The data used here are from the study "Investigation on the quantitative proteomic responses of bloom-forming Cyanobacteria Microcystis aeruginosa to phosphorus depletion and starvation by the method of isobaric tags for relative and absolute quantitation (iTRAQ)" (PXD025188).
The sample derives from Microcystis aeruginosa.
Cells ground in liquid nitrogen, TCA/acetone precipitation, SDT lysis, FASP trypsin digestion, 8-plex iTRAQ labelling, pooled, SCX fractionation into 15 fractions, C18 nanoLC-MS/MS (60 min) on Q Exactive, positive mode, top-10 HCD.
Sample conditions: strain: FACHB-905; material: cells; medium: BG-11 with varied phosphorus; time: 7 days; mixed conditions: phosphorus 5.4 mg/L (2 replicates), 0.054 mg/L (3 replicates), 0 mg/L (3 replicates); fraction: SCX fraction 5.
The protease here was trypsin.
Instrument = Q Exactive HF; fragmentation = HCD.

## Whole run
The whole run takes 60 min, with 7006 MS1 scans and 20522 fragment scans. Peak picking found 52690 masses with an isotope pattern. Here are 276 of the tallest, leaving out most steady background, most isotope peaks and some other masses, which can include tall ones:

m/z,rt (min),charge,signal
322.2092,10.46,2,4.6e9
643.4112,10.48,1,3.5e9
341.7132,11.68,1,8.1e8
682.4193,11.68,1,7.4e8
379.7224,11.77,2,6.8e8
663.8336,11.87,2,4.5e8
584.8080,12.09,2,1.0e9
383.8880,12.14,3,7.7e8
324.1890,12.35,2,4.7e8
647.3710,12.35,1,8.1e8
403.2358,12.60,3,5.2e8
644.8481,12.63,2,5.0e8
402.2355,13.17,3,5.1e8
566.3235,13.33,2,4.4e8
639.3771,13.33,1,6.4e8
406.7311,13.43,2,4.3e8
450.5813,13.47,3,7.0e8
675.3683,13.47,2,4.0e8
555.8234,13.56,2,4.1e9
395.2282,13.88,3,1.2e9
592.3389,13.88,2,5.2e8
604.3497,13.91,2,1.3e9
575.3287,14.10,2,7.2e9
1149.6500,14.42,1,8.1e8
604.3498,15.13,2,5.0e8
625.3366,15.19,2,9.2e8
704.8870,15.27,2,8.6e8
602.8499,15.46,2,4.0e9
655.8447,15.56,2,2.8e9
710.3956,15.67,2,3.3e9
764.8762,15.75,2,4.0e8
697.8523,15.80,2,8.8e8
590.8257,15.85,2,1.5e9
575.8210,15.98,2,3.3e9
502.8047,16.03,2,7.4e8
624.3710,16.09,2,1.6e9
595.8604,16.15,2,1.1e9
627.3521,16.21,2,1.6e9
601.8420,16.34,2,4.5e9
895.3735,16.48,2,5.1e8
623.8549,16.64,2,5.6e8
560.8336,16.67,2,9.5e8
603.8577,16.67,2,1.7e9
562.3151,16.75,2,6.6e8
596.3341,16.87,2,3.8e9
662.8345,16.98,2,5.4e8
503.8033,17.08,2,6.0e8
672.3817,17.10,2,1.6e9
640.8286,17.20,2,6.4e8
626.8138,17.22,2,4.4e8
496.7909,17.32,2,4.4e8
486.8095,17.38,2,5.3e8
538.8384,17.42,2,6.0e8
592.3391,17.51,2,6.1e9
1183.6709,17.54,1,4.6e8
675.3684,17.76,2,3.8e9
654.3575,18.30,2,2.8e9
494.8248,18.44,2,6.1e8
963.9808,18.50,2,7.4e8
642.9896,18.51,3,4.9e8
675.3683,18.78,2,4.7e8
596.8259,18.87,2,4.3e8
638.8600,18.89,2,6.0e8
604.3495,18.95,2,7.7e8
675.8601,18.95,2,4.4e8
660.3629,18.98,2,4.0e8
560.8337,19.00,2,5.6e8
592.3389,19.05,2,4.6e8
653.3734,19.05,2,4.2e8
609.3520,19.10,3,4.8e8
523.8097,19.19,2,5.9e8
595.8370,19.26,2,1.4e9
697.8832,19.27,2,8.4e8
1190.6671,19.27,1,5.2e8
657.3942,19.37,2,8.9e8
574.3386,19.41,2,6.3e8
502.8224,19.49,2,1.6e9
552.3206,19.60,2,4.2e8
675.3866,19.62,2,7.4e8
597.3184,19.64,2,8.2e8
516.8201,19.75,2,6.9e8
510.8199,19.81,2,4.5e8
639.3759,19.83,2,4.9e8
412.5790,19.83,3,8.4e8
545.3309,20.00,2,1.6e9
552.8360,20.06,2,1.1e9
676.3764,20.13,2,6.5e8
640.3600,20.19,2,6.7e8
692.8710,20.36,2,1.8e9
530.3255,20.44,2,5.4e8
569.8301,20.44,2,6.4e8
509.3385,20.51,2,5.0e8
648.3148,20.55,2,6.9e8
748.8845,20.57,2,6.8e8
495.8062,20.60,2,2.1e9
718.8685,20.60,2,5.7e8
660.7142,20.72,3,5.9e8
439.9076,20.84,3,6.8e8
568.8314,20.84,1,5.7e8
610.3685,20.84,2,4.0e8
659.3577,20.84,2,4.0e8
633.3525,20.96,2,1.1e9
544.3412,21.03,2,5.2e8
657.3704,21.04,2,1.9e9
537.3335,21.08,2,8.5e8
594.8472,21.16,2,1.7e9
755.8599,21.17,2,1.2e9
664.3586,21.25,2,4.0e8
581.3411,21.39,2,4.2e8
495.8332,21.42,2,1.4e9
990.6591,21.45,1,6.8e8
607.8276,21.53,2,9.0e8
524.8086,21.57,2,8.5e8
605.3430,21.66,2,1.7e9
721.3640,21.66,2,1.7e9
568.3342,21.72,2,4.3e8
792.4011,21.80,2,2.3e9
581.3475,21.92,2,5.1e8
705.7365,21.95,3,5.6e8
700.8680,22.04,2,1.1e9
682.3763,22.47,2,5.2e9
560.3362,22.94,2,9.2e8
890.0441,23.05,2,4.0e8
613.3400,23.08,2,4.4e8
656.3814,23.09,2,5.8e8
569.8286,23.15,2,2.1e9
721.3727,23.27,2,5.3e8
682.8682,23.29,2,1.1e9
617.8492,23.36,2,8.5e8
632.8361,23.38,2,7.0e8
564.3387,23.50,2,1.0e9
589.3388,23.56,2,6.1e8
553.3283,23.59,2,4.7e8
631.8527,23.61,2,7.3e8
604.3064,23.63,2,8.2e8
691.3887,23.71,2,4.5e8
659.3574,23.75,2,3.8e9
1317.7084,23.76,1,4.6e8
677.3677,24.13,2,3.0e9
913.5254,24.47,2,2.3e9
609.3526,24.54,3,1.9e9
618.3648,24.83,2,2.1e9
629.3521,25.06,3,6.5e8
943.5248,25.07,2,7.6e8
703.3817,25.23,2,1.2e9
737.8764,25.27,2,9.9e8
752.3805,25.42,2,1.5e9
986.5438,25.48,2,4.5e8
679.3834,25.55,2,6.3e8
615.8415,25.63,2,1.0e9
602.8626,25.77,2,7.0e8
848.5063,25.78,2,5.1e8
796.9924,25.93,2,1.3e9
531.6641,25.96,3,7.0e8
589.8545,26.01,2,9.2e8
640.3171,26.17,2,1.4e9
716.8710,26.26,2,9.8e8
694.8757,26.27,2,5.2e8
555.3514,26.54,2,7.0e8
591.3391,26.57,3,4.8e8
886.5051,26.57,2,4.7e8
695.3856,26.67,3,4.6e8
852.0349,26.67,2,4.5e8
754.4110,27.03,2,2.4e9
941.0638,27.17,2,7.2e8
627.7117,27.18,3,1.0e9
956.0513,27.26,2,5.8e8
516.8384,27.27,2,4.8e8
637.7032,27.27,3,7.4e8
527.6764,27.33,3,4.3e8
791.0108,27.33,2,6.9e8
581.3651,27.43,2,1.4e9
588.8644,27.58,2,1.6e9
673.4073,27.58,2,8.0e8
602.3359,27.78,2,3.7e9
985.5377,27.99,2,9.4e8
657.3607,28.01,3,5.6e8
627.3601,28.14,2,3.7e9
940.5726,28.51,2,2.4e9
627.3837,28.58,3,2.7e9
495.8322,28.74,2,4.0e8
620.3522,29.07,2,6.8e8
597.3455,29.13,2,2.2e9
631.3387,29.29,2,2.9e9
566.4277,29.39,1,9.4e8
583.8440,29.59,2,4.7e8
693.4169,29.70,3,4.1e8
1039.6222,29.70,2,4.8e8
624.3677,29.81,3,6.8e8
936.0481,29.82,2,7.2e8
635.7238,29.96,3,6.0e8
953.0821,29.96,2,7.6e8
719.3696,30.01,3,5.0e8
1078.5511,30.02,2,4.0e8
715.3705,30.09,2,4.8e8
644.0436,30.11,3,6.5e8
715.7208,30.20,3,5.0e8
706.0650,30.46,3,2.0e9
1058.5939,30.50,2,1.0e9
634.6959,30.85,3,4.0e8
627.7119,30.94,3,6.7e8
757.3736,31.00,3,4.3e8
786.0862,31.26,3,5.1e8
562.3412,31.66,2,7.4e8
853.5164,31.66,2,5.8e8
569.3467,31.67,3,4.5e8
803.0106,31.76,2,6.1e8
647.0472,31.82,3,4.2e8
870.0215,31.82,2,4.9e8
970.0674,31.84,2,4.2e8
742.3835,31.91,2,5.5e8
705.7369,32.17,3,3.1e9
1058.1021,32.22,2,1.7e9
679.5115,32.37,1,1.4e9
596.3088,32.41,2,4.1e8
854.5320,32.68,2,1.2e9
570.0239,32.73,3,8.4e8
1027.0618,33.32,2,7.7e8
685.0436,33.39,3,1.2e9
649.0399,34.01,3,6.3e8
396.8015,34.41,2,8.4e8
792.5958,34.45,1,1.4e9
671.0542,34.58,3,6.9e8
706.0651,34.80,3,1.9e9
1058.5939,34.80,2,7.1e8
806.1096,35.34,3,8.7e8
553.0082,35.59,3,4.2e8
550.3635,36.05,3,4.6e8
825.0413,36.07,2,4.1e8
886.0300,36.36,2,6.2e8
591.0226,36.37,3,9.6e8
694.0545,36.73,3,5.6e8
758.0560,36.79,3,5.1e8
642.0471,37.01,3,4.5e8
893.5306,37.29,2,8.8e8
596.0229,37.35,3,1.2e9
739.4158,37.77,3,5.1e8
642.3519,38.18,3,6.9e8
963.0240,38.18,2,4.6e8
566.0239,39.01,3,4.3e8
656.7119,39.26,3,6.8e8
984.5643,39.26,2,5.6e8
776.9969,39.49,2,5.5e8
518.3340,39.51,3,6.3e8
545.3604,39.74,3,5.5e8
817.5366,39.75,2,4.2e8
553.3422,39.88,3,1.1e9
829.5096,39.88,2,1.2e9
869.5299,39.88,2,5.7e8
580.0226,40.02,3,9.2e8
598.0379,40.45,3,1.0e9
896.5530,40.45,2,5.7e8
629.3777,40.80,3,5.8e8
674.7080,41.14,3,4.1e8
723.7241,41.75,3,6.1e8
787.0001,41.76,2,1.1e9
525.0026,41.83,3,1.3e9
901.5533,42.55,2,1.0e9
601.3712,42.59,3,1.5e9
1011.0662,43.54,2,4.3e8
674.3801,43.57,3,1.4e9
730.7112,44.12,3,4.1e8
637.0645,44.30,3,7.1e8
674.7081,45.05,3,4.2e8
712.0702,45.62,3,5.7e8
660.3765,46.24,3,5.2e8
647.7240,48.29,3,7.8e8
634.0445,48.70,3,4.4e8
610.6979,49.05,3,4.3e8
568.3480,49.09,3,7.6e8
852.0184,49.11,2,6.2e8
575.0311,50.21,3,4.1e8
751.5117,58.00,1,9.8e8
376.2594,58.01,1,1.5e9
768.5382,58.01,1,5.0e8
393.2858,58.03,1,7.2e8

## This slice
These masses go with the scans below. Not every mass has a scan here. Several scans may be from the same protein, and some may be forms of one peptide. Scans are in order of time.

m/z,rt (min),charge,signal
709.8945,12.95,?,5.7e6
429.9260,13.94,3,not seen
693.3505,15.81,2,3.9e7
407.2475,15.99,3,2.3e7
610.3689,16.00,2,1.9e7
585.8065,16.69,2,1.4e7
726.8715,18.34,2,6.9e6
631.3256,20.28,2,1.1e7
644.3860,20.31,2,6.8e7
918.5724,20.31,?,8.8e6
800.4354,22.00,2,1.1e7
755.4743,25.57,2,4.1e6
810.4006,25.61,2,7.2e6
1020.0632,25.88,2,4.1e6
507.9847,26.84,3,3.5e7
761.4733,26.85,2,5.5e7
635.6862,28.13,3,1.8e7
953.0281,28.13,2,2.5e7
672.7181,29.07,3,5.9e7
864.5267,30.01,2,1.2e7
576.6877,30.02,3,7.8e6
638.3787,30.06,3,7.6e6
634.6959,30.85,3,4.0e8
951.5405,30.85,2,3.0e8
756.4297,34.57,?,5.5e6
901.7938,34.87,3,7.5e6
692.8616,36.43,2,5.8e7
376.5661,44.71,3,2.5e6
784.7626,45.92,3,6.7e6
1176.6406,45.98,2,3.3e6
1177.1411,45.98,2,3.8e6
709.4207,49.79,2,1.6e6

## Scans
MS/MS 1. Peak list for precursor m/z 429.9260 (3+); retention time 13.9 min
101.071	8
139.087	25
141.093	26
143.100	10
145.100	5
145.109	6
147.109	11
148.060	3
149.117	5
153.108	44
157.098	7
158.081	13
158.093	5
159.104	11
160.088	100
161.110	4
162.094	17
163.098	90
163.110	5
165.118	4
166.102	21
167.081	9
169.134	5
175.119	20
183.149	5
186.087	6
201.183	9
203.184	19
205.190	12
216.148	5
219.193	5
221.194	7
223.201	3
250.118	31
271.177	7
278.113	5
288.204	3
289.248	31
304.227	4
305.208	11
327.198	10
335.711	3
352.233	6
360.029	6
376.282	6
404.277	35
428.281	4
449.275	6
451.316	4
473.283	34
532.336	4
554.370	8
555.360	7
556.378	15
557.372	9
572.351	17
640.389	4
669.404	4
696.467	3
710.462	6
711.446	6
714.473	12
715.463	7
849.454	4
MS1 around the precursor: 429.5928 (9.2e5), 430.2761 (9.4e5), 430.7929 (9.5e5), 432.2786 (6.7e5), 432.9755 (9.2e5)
Explained peaks: 175.119 (y1), 288.204 (y2), 473.283 (y4), 572.351 (y5), 669.404 (y6), 404.277 (b1), 532.336 (b2), 158.093 (y1-NH3), 271.177 (y2-NH3), 376.282 (a1), 101.071 (Q immonium)
Interpretation: [iTRAQ8plex]-VQSPVGQIR (confidence 99%)
From: Chloroplastic outer envelope membrane protein homolog (MAE_39210, B0JQ19)

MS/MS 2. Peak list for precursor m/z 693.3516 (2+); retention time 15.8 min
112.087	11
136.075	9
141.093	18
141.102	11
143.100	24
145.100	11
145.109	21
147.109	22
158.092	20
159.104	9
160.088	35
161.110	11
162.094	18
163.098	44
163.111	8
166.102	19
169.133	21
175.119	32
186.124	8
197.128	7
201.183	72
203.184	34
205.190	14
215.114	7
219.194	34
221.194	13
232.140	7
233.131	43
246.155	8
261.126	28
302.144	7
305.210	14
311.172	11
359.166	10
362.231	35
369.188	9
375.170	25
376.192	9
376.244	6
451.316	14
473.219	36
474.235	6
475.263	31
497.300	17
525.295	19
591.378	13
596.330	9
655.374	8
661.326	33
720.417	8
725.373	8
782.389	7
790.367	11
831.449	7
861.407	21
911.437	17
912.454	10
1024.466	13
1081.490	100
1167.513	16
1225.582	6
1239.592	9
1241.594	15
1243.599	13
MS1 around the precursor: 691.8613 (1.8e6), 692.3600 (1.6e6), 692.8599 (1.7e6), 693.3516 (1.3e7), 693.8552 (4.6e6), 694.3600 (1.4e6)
Explained peaks: 175.119 (y1), 232.140 (y2), 376.192 (y4), 475.263 (y5), 661.326 (y7), 790.367 (y8), 861.407 (y9), 1024.466 (y10), 362.231 (b1), 525.295 (b2), 596.330 (b3), 725.373 (b4), 782.389 (b5), 911.437 (b6), 158.092 (y1-NH3), 215.114 (y2-NH3), 302.144 (y3-NH3), 359.166 (y4-NH3), 497.300 (a2), 112.087 (R-NH3 immonium), 136.075 (Y immonium), 305.210 (intact tag)
Interpretation: [iTRAQ8plex]-GYAEGEVGSGR (confidence 99%)
From: Chloroplastic outer envelope membrane protein homolog (MAE_39210, B0JQ19)

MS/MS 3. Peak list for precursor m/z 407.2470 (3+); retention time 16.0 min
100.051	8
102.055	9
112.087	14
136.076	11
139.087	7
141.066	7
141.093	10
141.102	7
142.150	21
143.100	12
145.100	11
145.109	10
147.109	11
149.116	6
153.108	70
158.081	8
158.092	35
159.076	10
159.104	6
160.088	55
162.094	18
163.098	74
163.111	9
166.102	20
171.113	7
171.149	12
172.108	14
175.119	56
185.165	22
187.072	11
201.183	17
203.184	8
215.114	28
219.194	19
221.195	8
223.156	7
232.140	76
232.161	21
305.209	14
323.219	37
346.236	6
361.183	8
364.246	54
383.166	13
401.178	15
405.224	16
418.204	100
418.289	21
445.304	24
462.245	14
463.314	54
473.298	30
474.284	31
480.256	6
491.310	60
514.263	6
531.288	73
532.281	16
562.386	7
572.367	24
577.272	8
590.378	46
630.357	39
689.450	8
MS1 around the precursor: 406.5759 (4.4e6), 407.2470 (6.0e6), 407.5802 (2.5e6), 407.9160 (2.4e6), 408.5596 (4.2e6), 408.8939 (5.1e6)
Explained peaks: 175.119 (y1), 232.140 (y2), 361.183 (y3), 418.204 (y4), 531.288 (y5), 630.357 (y6), 491.310 (b2), 590.378 (b3), 689.450 (b4), 158.092 (y1-NH3), 215.114 (y2-NH3), 401.178 (y4-NH3), 514.263 (y5-NH3), 473.298 (b2-H2O), 572.367 (b3-H2O), 364.246 (a1), 463.314 (a2), 562.386 (a3), 159.076 (int. GE-CO), 171.113 (int. IG), 187.072 (int. GE), 102.055 (E immonium), 112.087 (R-NH3 immonium)
Interpretation: [iTRAQ8plex]-SVVVIGEGR (confidence 99%)
From: Adenosylhomocysteinase (ahcY, B0JWW0)

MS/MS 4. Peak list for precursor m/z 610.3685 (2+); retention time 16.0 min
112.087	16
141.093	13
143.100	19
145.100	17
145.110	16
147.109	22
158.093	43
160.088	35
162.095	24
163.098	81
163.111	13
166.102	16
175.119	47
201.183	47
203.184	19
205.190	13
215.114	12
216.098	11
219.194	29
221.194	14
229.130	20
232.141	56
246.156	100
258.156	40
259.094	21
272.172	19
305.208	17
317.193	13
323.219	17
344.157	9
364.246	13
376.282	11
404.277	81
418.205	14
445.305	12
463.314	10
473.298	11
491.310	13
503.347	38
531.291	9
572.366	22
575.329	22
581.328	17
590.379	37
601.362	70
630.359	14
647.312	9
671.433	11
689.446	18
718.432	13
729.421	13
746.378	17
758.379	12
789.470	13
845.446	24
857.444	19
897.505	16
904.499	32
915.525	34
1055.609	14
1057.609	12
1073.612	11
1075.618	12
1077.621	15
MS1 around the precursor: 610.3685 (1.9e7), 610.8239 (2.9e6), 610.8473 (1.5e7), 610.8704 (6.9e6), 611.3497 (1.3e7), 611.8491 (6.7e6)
Same neutral mass as scan 3, in a different charge state and at about the same time. Recurring here: scan 3's b2, b3, b4, y1, y2, y4, y5 and y6.
Explained peaks: 175.119 (y1), 232.141 (y2), 418.205 (y4), 531.291 (y5), 630.359 (y6), 729.421 (y7), 491.310 (b2), 590.379 (b3), 689.446 (b4), 158.093 (y1-NH3), 215.114 (y2-NH3), 344.157 (y3-NH3), 473.298 (b2-H2O), 572.366 (b3-H2O), 671.433 (b4-H2O), 364.246 (a1), 463.314 (a2), 601.362 (precursor-H2O 2+), 112.087 (R-NH3 immonium)
Interpretation: [iTRAQ8plex]-SVVVIGEGR (confidence 99%)
From: Adenosylhomocysteinase (ahcY, B0JWW0)

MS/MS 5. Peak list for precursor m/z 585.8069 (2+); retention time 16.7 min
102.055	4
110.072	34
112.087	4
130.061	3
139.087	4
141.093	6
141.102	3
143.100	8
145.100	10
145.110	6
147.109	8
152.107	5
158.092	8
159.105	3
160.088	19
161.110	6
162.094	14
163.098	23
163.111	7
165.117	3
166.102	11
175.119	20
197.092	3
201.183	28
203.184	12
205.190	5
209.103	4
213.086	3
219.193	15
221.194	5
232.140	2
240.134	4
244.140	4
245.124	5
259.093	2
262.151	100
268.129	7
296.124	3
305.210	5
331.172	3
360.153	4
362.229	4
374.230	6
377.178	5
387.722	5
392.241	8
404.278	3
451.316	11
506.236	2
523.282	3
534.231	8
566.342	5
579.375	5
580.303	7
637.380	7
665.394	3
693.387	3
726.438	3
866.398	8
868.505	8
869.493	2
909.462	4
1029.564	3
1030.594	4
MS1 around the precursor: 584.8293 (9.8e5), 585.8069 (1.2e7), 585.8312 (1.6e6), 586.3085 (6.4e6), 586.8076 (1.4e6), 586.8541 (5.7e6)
Explained peaks: 175.119 (y1), 262.151 (y2), 377.178 (y3), 392.241 (b1), 523.282 (b2), 580.303 (b3), 693.387 (b4), 909.462 (b6), 158.092 (y1-NH3), 244.140 (y2-H2O), 245.124 (y2-NH3), 360.153 (y3-NH3), 665.394 (a4), 112.087 (R-NH3 immonium), 305.210 (intact tag)
Interpretation: [iTRAQ8plex]-SMGLTN[Deamidated]SR (confidence 99%)
From: Phosphoenolpyruvate carboxylase (ppc, B0JPY0)

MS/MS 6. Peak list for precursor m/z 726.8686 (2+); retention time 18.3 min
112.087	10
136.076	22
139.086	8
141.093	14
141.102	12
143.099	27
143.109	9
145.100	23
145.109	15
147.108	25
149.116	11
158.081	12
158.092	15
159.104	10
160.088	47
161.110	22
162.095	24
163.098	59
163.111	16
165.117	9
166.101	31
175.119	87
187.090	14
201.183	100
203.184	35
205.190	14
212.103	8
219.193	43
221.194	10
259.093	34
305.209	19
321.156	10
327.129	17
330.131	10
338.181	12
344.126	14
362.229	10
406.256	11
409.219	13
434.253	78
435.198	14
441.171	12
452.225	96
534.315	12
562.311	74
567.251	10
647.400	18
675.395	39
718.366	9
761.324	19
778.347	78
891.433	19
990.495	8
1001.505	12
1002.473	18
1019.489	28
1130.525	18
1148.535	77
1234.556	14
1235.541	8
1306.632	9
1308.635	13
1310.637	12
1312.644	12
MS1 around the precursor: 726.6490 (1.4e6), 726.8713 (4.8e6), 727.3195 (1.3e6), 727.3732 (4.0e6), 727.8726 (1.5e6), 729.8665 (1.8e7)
Explained peaks: 175.119 (y1), 338.181 (y2), 452.225 (y3), 567.251 (y4), 778.347 (y6), 891.433 (y7), 1019.489 (y8), 434.253 (b1), 562.311 (b2), 675.395 (b3), 158.092 (y1-NH3), 321.156 (y2-NH3), 435.198 (y3-NH3), 761.324 (y6-NH3), 406.256 (a1), 534.315 (a2), 647.400 (a3), 718.366 (precursor-NH3 2+), 212.103 (int. PN), 327.129 (int. PND), 441.171 (int. PNDN), 112.087 (R-NH3 immonium), 136.076 (Y immonium)
Interpretation: [iTRAQ8plex]-EQLPNDNYR (confidence 99%)
From: Transcription termination/antitermination protein NusA (nusA, B0JU69)

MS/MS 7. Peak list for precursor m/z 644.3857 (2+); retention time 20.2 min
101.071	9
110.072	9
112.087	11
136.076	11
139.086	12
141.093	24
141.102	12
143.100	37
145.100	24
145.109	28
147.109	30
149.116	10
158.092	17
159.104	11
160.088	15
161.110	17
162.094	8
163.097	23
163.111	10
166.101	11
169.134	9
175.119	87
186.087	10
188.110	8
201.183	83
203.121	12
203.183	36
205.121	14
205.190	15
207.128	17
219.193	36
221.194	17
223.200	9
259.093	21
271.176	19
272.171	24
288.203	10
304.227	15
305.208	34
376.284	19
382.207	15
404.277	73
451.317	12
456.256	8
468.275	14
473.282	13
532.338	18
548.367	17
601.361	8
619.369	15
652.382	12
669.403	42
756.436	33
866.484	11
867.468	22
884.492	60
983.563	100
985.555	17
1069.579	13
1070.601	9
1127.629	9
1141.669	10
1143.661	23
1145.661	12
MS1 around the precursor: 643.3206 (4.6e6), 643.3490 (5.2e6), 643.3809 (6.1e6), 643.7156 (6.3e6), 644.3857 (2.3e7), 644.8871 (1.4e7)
Same neutral mass as scan 1, in a different charge state, but 6 min later. The peaks in common include scan 1's b1, b2, y1, y2, y4 and y6.
Explained peaks: 175.119 (y1), 288.203 (y2), 473.282 (y4), 669.403 (y6), 756.436 (y7), 884.492 (y8), 404.277 (b1), 532.338 (b2), 619.369 (b3), 158.092 (y1-NH3), 271.176 (y2-NH3), 456.256 (y4-NH3), 652.382 (y6-NH3), 866.484 (y8-H2O), 867.468 (y8-NH3), 601.361 (b3-H2O), 376.284 (a1), 186.087 (int. GQ), 382.207 (int. PVGQ), 101.071 (Q immonium), 112.087 (R-NH3 immonium)
Interpretation: [iTRAQ8plex]-VQSPVGQIR (confidence 99%)
From: Chloroplastic outer envelope membrane protein homolog (MAE_39210, B0JQ19)

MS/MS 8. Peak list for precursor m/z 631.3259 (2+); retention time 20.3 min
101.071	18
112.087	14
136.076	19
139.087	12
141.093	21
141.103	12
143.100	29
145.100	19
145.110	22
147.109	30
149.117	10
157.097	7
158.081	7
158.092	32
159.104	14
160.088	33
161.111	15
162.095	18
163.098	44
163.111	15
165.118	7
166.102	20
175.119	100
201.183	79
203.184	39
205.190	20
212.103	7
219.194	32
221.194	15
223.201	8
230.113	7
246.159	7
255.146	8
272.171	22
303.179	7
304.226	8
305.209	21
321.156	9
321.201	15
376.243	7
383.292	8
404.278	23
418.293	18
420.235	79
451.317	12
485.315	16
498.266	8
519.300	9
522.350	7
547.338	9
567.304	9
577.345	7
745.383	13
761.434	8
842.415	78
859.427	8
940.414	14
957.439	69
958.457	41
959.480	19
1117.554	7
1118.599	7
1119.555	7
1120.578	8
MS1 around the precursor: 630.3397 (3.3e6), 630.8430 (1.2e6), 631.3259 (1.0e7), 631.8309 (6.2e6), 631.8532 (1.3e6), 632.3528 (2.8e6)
Explained peaks: 175.119 (y1), 842.415 (y6), 420.235 (b1), 567.304 (b2), 158.092 (y1-NH3), 321.156 (y2-NH3), 101.071 (Q immonium), 112.087 (R-NH3 immonium), 136.076 (Y immonium)
Interpretation: [iTRAQ8plex]-N[Deamidated]FTQQYR (confidence 85%); alternatively anything else (confidence 15%)
From: Adenosylhomocysteinase (ahcY, B0JWW0)

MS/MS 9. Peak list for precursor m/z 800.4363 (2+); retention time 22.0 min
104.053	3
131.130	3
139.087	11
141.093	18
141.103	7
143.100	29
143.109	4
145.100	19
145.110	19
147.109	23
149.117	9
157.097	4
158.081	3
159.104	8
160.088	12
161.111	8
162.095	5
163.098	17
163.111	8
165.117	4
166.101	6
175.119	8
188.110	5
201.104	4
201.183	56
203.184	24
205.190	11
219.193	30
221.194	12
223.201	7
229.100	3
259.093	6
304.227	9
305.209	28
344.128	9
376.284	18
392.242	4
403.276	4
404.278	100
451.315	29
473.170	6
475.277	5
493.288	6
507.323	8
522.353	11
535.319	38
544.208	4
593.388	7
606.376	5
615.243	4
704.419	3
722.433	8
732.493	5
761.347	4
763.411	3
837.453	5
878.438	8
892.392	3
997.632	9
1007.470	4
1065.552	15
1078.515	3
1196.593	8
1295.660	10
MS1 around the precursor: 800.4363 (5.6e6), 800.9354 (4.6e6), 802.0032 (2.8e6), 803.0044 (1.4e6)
Explained peaks: 451.315 (y1), 522.353 (y2), 593.388 (y3), 722.433 (y4), 837.453 (y5), 1065.552 (y7), 1196.593 (y8), 404.278 (b1), 535.319 (b2), 763.411 (b4), 878.438 (b5), 1007.470 (b6), 1078.515 (b7), 704.419 (y4-H2O), 376.284 (a1), 507.323 (a2), 344.128 (int. PMD), 473.170 (int. PMDE), 544.208 (int. PMDEA), 615.243 (int. PMDEAA), 104.053 (M immonium), 305.209 (intact tag)
Interpretation: [iTRAQ8plex]-VMPMDEAAK[iTRAQ8plex] (confidence 99%)
From: Adenosylhomocysteinase (ahcY, B0JWW0)

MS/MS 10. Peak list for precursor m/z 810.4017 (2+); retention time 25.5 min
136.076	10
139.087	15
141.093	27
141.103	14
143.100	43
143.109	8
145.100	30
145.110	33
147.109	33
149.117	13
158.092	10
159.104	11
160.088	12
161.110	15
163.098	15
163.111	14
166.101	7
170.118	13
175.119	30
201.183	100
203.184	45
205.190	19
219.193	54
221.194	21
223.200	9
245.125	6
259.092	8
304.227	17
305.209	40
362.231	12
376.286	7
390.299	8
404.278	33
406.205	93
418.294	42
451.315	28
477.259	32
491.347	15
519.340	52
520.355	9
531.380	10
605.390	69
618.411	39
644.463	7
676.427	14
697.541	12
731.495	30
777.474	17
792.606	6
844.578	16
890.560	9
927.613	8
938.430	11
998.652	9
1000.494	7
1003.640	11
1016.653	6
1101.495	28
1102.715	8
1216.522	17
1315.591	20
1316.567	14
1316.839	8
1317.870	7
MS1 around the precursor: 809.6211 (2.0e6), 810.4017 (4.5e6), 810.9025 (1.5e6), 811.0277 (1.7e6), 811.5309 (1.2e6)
Explained peaks: 175.119 (y1), 406.205 (y4), 938.430 (y9), 1101.495 (y10), 1216.522 (y11), 404.278 (b1), 1000.494 (b6), 158.092 (y1-NH3), 245.125 (y2-NH3), 376.286 (a1), 136.076 (Y immonium)
Interpretation: [iTRAQ8plex]-VDYGFNVDGSSR (confidence 99%)
From: Chloroplastic outer envelope membrane protein homolog (MAE_39210, B0JQ19)

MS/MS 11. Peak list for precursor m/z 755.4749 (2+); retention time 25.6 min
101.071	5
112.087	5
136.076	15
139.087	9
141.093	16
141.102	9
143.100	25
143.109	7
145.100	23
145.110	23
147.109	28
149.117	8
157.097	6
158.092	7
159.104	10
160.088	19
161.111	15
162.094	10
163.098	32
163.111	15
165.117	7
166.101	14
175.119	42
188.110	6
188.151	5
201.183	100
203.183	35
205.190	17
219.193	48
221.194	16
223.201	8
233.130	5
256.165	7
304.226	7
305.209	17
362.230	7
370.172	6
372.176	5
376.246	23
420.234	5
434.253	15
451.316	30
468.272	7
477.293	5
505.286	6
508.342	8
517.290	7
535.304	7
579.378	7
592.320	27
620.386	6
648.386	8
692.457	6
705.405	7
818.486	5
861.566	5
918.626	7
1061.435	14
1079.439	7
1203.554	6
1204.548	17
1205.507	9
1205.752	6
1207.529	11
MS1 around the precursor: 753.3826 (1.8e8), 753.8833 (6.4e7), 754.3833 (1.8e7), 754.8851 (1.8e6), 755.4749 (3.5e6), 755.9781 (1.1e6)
Explained peaks: 451.316 (y1), 508.342 (y2), 579.378 (y3), 692.457 (y4), 918.626 (y6), 376.246 (b1), 477.293 (b2), 592.320 (b3), 705.405 (b4), 818.486 (b5), 305.209 (intact tag)
Interpretation: [iTRAQ8plex]-ATN[Deamidated]ILLAGK[iTRAQ8plex] (confidence 90%)
From: Adenosylhomocysteinase (ahcY, B0JWW0)

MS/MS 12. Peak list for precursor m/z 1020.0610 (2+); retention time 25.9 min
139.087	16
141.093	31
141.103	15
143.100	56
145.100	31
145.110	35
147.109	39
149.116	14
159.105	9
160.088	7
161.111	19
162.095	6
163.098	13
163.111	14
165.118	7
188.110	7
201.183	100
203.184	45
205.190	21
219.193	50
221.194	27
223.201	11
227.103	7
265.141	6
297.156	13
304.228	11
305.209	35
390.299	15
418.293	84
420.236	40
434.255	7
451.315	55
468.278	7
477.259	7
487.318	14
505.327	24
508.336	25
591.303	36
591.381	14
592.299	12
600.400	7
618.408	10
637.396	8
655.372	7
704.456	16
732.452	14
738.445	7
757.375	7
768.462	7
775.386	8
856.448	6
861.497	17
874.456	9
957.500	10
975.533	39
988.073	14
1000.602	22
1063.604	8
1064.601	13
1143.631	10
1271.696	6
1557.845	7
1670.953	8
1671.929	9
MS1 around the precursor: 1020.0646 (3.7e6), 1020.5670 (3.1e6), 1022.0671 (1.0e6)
Explained peaks: 451.315 (y1), 637.396 (y2), 738.445 (y3), 1063.604 (y6), 420.236 (b1), 477.259 (b2), 591.303 (b3), 775.386 (b5), 874.456 (b6), 757.375 (b5-H2O), 856.448 (b6-H2O), 957.500 (b7-H2O), 305.209 (intact tag), 1064.601 (y6 iso1)
Interpretation: [iTRAQ8plex]-DGNPSVTPEVTWK[iTRAQ8plex] at M+1 (confidence 99%)
From: Phosphoenolpyruvate carboxylase (ppc, B0JPY0)

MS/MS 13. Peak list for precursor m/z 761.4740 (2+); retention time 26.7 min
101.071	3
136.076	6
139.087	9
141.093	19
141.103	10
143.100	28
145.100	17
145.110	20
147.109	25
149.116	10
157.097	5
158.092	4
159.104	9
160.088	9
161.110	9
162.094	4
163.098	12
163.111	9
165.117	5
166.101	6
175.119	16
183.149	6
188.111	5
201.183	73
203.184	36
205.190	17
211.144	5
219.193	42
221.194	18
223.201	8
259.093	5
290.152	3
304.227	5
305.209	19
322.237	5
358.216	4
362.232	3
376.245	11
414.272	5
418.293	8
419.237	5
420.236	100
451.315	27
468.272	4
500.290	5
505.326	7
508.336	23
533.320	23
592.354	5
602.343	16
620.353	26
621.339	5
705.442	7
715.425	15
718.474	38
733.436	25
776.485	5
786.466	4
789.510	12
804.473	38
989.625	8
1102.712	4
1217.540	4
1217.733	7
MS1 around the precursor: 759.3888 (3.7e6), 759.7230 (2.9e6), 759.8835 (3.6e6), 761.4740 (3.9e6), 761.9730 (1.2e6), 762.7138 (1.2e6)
Explained peaks: 451.315 (y1), 508.336 (y2), 718.474 (y4), 789.510 (y5), 989.625 (y7), 1102.712 (y8), 420.236 (b1), 533.320 (b2), 620.353 (b3), 733.436 (b4), 804.473 (b5), 602.343 (b3-H2O), 715.425 (b4-H2O), 786.466 (b5-H2O), 505.326 (a2), 592.354 (a3), 705.442 (a4), 305.209 (intact tag)
Interpretation: [iTRAQ8plex]-DISLAPIGK[iTRAQ8plex] (confidence 99%)
From: Adenosylhomocysteinase (ahcY, B0JWW0)

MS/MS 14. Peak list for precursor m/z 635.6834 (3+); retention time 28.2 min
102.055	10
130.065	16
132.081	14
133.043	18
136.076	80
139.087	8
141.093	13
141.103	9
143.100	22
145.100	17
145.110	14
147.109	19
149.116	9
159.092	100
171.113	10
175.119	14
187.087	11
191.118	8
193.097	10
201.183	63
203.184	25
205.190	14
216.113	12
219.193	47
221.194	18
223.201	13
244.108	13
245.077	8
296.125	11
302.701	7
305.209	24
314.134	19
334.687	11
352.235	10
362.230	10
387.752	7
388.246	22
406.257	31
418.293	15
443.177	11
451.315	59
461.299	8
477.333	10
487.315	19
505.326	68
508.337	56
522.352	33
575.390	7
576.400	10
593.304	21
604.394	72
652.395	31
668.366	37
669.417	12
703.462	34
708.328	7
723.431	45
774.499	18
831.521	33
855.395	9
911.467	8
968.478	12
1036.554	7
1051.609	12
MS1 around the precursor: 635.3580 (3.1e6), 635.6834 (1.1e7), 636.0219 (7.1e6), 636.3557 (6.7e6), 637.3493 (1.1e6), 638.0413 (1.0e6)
Explained peaks: 451.315 (y1), 508.337 (y2), 668.366 (y3), 334.687 (y3 2+), 911.467 (y5), 406.257 (b1), 505.326 (b2), 604.394 (b3), 703.462 (b4), 774.499 (b5), 831.521 (b6), 1051.609 (b8), 487.315 (b2-H2O), 477.333 (a2), 576.400 (a3), 171.113 (int. VA), 216.113 (int. GW-CO), 244.108 (int. GW), 133.043 (C(cam) immonium), 136.076 (Y immonium), 159.092 (W immonium), 305.209 (intact tag)
Interpretation: [iTRAQ8plex]-TVVVAGYGWC[Carbamidomethyl]GK[iTRAQ8plex] (confidence 90%)
From: Adenosylhomocysteinase (ahcY, B0JWW0)

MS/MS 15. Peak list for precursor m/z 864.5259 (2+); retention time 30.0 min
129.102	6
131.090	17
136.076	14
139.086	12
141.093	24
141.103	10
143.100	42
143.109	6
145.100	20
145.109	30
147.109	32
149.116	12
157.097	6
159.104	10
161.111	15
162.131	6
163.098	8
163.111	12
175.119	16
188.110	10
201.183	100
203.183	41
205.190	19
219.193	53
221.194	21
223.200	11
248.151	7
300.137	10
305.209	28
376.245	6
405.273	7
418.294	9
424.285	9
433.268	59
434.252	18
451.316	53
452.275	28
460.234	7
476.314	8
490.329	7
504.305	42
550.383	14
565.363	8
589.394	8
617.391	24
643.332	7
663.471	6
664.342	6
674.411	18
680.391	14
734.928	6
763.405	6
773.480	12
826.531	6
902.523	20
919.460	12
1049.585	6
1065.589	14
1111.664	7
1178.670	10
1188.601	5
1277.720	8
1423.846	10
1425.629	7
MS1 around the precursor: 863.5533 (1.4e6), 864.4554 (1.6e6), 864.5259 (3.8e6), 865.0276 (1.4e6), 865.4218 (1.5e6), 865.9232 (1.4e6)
Explained peaks: 451.316 (y1), 550.383 (y2), 663.471 (y3), 826.531 (y4), 1111.664 (y7), 433.268 (b1), 504.305 (b2), 617.391 (b3), 674.411 (b4), 773.480 (b5), 902.523 (b6), 1065.589 (b7), 1178.670 (b8), 405.273 (a1), 476.314 (a2), 589.394 (a3), 136.076 (Y immonium), 305.209 (intact tag)
Interpretation: [iTRAQ8plex]-QAIGVEYLVK[iTRAQ8plex] (confidence 99%)
From: Adenosylhomocysteinase (ahcY, B0JWW0)

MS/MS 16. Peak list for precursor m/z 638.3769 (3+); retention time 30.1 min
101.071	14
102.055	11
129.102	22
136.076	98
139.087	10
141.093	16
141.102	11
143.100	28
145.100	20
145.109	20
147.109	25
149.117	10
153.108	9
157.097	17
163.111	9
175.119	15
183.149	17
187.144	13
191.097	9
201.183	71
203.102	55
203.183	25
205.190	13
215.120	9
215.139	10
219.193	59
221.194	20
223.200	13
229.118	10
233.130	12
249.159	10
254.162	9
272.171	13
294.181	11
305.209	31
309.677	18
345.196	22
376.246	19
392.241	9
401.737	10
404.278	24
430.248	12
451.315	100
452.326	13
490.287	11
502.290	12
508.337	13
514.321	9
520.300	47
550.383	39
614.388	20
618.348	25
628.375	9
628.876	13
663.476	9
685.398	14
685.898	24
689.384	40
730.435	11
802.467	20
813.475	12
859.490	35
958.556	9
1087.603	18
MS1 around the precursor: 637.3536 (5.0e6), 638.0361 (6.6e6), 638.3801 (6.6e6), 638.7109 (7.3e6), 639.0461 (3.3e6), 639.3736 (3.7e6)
Against scan 15, this peptide measures about 185.07 Da heavier. The peaks in common include that scan's y1 and y2. Shifted by that mass: that scan's b1 to 618.348 (b3 here), b2 to 689.384 (b4 here), b3 to 802.467 (b5 here), b4 to 859.490 (b6 here), b5 to 958.556 (b7 here).
Explained peaks: 451.315 (y1), 550.383 (y2), 376.246 (b1), 490.287 (b2), 618.348 (b3), 689.384 (b4), 802.467 (b5), 859.490 (b6), 958.556 (b7), 1087.603 (b8), 101.071 (Q immonium), 102.055 (E immonium), 136.076 (Y immonium), 305.209 (intact tag)
Interpretation: [iTRAQ8plex]-ANQAIGVEYLVK[iTRAQ8plex] (confidence 99%)
From: Adenosylhomocysteinase (ahcY, B0JWW0)

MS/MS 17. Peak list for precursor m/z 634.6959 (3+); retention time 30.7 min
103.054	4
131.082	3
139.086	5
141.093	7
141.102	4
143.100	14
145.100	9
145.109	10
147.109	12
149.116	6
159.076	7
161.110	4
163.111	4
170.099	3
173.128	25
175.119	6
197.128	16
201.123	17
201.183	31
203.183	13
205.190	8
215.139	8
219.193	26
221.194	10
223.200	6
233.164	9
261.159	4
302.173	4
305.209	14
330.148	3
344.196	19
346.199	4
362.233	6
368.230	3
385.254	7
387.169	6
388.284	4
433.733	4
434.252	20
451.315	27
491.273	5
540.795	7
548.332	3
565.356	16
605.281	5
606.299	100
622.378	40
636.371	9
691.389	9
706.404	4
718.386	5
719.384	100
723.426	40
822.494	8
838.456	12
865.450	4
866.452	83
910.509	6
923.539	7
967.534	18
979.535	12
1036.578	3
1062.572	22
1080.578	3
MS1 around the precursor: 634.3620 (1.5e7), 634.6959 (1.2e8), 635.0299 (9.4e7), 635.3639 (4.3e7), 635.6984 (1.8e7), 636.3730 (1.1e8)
Explained peaks: 451.315 (y1), 565.356 (y2), 622.378 (y3), 723.426 (y4), 822.494 (y5), 923.539 (y6), 706.404 (y10 2+), 434.252 (b1), 491.273 (b2), 606.299 (b3), 719.384 (b4), 866.452 (b5), 979.535 (b6), 1080.578 (b7), 548.332 (y2-NH3), 1062.572 (b7-H2O), 691.389 (a4), 838.456 (a5), 131.082 (int. TG-CO), 159.076 (int. TG), 173.128 (int. TV-CO), 197.128 (int. IT-H2O), 201.123 (int. TV), 215.139 (int. IT), 233.164 (int. IF-CO), 261.159 (int. IF), 305.209 (intact tag)
Interpretation: [iTRAQ8plex]-EGDIFITVTGNK[iTRAQ8plex] (confidence 99%)
From: Adenosylhomocysteinase (ahcY, B0JWW0)

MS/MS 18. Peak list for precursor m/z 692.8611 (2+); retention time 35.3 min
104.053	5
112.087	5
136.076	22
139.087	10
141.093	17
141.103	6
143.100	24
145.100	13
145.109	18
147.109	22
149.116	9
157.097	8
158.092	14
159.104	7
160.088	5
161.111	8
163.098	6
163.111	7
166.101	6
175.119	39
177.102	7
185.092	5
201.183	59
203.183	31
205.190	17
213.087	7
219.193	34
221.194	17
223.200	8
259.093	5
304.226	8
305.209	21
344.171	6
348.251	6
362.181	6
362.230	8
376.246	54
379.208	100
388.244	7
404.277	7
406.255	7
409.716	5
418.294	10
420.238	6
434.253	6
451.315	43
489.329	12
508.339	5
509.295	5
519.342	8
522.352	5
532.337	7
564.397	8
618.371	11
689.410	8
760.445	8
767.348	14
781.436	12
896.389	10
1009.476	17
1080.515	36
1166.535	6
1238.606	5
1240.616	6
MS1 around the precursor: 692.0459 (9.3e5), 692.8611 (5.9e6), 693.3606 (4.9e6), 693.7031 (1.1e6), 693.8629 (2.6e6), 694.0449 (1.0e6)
Explained peaks: 175.119 (y1), 379.208 (y3), 767.348 (y7), 896.389 (y8), 1009.476 (y9), 376.246 (b1), 489.329 (b2), 618.371 (b3), 689.410 (b4), 760.445 (b5), 158.092 (y1-NH3), 362.181 (y3-NH3), 348.251 (a1), 104.053 (M immonium), 112.087 (R-NH3 immonium), 305.209 (intact tag)
Interpretation: [iTRAQ8plex]-AIEAAMDGFR (confidence 99%)
From: Adenosylhomocysteinase (ahcY, B0JWW0)

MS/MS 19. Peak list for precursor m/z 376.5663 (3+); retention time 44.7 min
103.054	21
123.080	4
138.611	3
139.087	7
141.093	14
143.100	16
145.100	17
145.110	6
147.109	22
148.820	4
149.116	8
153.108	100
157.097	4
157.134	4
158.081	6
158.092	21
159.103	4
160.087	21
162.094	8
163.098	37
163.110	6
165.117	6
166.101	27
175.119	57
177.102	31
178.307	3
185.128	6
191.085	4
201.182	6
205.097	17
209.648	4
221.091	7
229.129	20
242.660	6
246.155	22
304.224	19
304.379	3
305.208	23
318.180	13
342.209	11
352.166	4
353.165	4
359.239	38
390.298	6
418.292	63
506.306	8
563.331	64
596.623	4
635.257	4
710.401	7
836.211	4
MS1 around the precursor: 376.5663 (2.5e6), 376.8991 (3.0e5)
Explained peaks: 175.119 (y1), 246.155 (y2), 359.239 (y3), 506.306 (y4), 563.331 (y5), 710.401 (y6), 418.292 (b1), 158.092 (y1-NH3), 229.129 (y2-NH3), 342.209 (y3-NH3), 390.298 (a1), 318.180 (int. GFL), 352.166 (int. FGF)
Interpretation: [iTRAQ8plex]-LFGFLAR (confidence 99%)
From: Putative peptidase (MAE_10320, B0JRV4)

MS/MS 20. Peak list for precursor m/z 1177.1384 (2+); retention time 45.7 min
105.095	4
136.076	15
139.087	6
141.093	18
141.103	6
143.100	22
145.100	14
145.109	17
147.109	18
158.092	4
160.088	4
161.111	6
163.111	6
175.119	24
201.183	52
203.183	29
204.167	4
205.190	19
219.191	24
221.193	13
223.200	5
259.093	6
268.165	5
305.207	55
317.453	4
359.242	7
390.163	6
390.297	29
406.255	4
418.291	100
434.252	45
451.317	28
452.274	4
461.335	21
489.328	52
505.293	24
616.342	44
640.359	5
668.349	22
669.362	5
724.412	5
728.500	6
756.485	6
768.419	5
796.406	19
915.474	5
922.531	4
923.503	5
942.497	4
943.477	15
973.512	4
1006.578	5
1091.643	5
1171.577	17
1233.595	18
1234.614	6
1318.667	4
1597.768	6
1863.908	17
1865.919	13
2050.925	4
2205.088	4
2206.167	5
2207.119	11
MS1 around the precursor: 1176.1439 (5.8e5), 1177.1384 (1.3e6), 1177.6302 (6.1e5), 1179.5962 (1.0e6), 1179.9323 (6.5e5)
Explained peaks: 175.119 (y1), 359.242 (y3), 616.342 (y5), 1233.595 (y10), 1863.908 (y16), 418.291 (b1), 489.328 (b2), 756.485 (b5), 1006.578 (b7), 158.092 (y1-NH3), 390.297 (a1), 461.335 (a2), 268.165 (int. PGI), 390.163 (int. PYE), 136.076 (Y immonium)
Interpretation: [iTRAQ8plex]-LAPGIYSIPYELDQEIAR at M+1 (confidence 99%)
From: Adenosylhomocysteinase (ahcY, B0JWW0)

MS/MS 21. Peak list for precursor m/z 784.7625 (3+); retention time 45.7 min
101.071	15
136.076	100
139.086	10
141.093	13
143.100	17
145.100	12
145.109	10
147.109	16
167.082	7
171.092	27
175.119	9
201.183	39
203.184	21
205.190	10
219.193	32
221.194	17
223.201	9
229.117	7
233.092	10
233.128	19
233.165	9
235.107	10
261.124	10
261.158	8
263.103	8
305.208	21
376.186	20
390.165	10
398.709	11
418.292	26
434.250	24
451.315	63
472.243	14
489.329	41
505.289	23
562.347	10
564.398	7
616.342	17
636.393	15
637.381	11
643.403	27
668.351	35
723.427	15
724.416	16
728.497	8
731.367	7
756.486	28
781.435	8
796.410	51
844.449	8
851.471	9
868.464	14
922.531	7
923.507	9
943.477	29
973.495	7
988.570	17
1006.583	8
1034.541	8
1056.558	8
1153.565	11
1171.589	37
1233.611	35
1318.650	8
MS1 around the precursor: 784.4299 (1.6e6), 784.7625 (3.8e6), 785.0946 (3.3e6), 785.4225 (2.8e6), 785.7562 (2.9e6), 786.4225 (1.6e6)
Explained peaks: 175.119 (y1), 616.342 (y5), 731.367 (y6), 844.449 (y7), 973.495 (y8), 1233.611 (y10), 418.292 (b1), 489.329 (b2), 643.403 (b4), 756.486 (b5), 1006.583 (b7), 988.570 (b7-H2O), 728.497 (a5), 390.165 (int. PYE), 101.071 (Q immonium), 136.076 (Y immonium)
Interpretation: [iTRAQ8plex]-LAPGIYSIPYELDQEIAR (confidence 99%)
From: Adenosylhomocysteinase (ahcY, B0JWW0)
Likely interfering peptide: [iTRAQ8plex]-EAYQFIDFLAQSGQK[iTRAQ8plex], charge 3, m/z 785.09; its peaks: 451.315 (y1), 505.289 (b2), 636.393 (y3), 668.351 (b3), 723.427 (y4), 796.410 (b4), 943.477 (b5), 1056.558 (b6), 1171.589 (b7), 1318.650 (b8)

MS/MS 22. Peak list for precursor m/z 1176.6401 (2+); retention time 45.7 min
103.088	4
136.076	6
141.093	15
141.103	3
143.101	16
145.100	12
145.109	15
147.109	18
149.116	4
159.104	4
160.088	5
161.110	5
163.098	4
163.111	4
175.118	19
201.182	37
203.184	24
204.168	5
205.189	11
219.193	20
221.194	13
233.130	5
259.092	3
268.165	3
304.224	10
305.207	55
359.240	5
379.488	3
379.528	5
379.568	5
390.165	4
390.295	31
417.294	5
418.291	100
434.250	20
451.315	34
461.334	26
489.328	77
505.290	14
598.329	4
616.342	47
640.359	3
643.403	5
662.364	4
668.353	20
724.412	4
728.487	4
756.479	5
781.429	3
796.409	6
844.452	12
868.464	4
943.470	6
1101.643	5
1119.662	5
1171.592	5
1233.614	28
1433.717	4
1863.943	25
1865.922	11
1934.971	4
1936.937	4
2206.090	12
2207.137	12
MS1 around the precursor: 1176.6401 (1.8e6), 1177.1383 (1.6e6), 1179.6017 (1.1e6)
Same neutral mass as scan 21, in a different charge state and at about the same time. Shared peaks include that scan's b1, b2, b4, b5, y1, y5, y7 and y10.
Explained peaks: 175.118 (y1), 359.240 (y3), 616.342 (y5), 844.452 (y7), 1233.614 (y10), 1433.717 (y12), 1863.943 (y16), 1934.971 (y17), 418.291 (b1), 489.328 (b2), 643.403 (b4), 756.479 (b5), 1119.662 (b8), 598.329 (y5-H2O), 1101.643 (b8-H2O), 390.295 (a1), 461.334 (a2), 728.487 (a5), 268.165 (int. PGI), 390.165 (int. PYE), 136.076 (Y immonium)
Interpretation: [iTRAQ8plex]-LAPGIYSIPYELDQEIAR (confidence 99%)
From: Adenosylhomocysteinase (ahcY, B0JWW0)

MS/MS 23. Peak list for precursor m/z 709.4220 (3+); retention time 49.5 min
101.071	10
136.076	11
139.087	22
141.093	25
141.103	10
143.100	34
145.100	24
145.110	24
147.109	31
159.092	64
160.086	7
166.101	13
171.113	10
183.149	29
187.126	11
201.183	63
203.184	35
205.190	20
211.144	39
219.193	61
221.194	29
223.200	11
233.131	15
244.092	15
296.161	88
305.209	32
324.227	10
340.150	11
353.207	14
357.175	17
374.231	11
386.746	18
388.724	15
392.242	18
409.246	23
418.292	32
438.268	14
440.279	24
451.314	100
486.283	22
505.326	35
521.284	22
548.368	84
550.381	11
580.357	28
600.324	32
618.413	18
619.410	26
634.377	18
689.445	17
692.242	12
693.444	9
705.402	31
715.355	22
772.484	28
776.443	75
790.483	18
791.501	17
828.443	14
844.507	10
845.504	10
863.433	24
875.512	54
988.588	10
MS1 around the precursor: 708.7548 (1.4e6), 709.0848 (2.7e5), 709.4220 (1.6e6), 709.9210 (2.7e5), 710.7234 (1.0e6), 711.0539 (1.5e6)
Explained peaks: 451.314 (y1), 580.357 (y2), 693.444 (y3), 392.242 (b1), 505.326 (b2), 618.413 (b3), 689.445 (b4), 772.484 (b5-H2O), 159.092 (W immonium), 305.209 (intact tag)
Interpretation: [iTRAQ8plex]-SLLATIVGADWLEK[iTRAQ8plex] at M+2 (confidence 99%)
From: Phosphoenolpyruvate carboxylase (ppc, B0JPY0)

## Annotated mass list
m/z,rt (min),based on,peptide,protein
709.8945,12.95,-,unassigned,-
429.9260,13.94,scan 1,[iTRAQ8plex]-VQSPVGQIR,Chloroplastic outer envelope membrane protein homolog (B0JQ19)
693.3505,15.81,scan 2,[iTRAQ8plex]-GYAEGEVGSGR,Chloroplastic outer envelope membrane protein homolog (B0JQ19)
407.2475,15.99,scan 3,[iTRAQ8plex]-SVVVIGEGR,ahcY
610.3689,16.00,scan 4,[iTRAQ8plex]-SVVVIGEGR,ahcY
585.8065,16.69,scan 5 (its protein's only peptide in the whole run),[iTRAQ8plex]-SMGLTN[Deamidated]SR,ppc (rests on one peptide)
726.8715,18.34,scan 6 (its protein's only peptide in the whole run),[iTRAQ8plex]-EQLPNDNYR,nusA (rests on one peptide)
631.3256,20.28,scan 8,[iTRAQ8plex]-N[Deamidated]FTQQYR,ahcY
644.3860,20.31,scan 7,[iTRAQ8plex]-VQSPVGQIR,Chloroplastic outer envelope membrane protein homolog (B0JQ19)
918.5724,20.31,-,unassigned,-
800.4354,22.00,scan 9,[iTRAQ8plex]-VMPMDEAAK[iTRAQ8plex],ahcY
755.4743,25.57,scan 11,[iTRAQ8plex]-ATN[Deamidated]ILLAGK[iTRAQ8plex],ahcY
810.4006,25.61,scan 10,[iTRAQ8plex]-VDYGFNVDGSSR,Chloroplastic outer envelope membrane protein homolog (B0JQ19)
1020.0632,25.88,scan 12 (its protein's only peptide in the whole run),[iTRAQ8plex]-DGNPSVTPEVTWK[iTRAQ8plex] at M+1,ppc (rests on one peptide)
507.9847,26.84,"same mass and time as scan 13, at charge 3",[iTRAQ8plex]-DISLAPIGK[iTRAQ8plex],ahcY
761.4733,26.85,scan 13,[iTRAQ8plex]-DISLAPIGK[iTRAQ8plex],ahcY
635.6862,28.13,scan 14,[iTRAQ8plex]-TVVVAGYGWC[Carbamidomethyl]GK[iTRAQ8plex],ahcY
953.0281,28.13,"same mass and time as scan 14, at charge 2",[iTRAQ8plex]-TVVVAGYGWC[Carbamidomethyl]GK[iTRAQ8plex],ahcY
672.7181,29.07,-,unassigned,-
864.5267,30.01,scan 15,[iTRAQ8plex]-QAIGVEYLVK[iTRAQ8plex],ahcY
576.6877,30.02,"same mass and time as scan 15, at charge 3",[iTRAQ8plex]-QAIGVEYLVK[iTRAQ8plex],ahcY
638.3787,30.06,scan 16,[iTRAQ8plex]-ANQAIGVEYLVK[iTRAQ8plex],ahcY
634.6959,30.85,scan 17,[iTRAQ8plex]-EGDIFITVTGNK[iTRAQ8plex],ahcY
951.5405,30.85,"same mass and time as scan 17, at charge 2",[iTRAQ8plex]-EGDIFITVTGNK[iTRAQ8plex],ahcY
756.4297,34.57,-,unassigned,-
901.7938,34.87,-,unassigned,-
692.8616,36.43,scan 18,[iTRAQ8plex]-AIEAAMDGFR,ahcY
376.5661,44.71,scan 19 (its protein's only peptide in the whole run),[iTRAQ8plex]-LFGFLAR,Putative peptidase (B0JRV4) (rests on one peptide)
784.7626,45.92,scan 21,[iTRAQ8plex]-LAPGIYSIPYELDQEIAR,ahcY
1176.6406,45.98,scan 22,[iTRAQ8plex]-LAPGIYSIPYELDQEIAR,ahcY
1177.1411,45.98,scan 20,[iTRAQ8plex]-LAPGIYSIPYELDQEIAR at M+1,ahcY
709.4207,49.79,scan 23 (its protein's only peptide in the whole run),[iTRAQ8plex]-SLLATIVGADWLEK[iTRAQ8plex] at M+2,ppc (rests on one peptide)

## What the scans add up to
- Scans 1, 2, 7 and 10: 3 peptides of Chloroplastic outer envelope membrane protein homolog (MAE_39210, B0JQ19). These scans cover residues 564-574 and 632-652 of its 661 residues.
- Scans 3, 4, 8, 9, 11, 13, 14, 15, 16, 17, 18, 20, 21 and 22: 11 peptides of Adenosylhomocysteinase (ahcY, B0JWW0). These scans cover residues 14-22, 207-227, 250-280, 324-330, 336-344, 364-375 and 380-397 of its 425 residues.
- Scans 5, 12 and 23: 3 peptides of Phosphoenolpyruvate carboxylase (ppc, B0JPY0). These scans cover residues 132-145, 225-232 and 317-329 of its 1018 residues.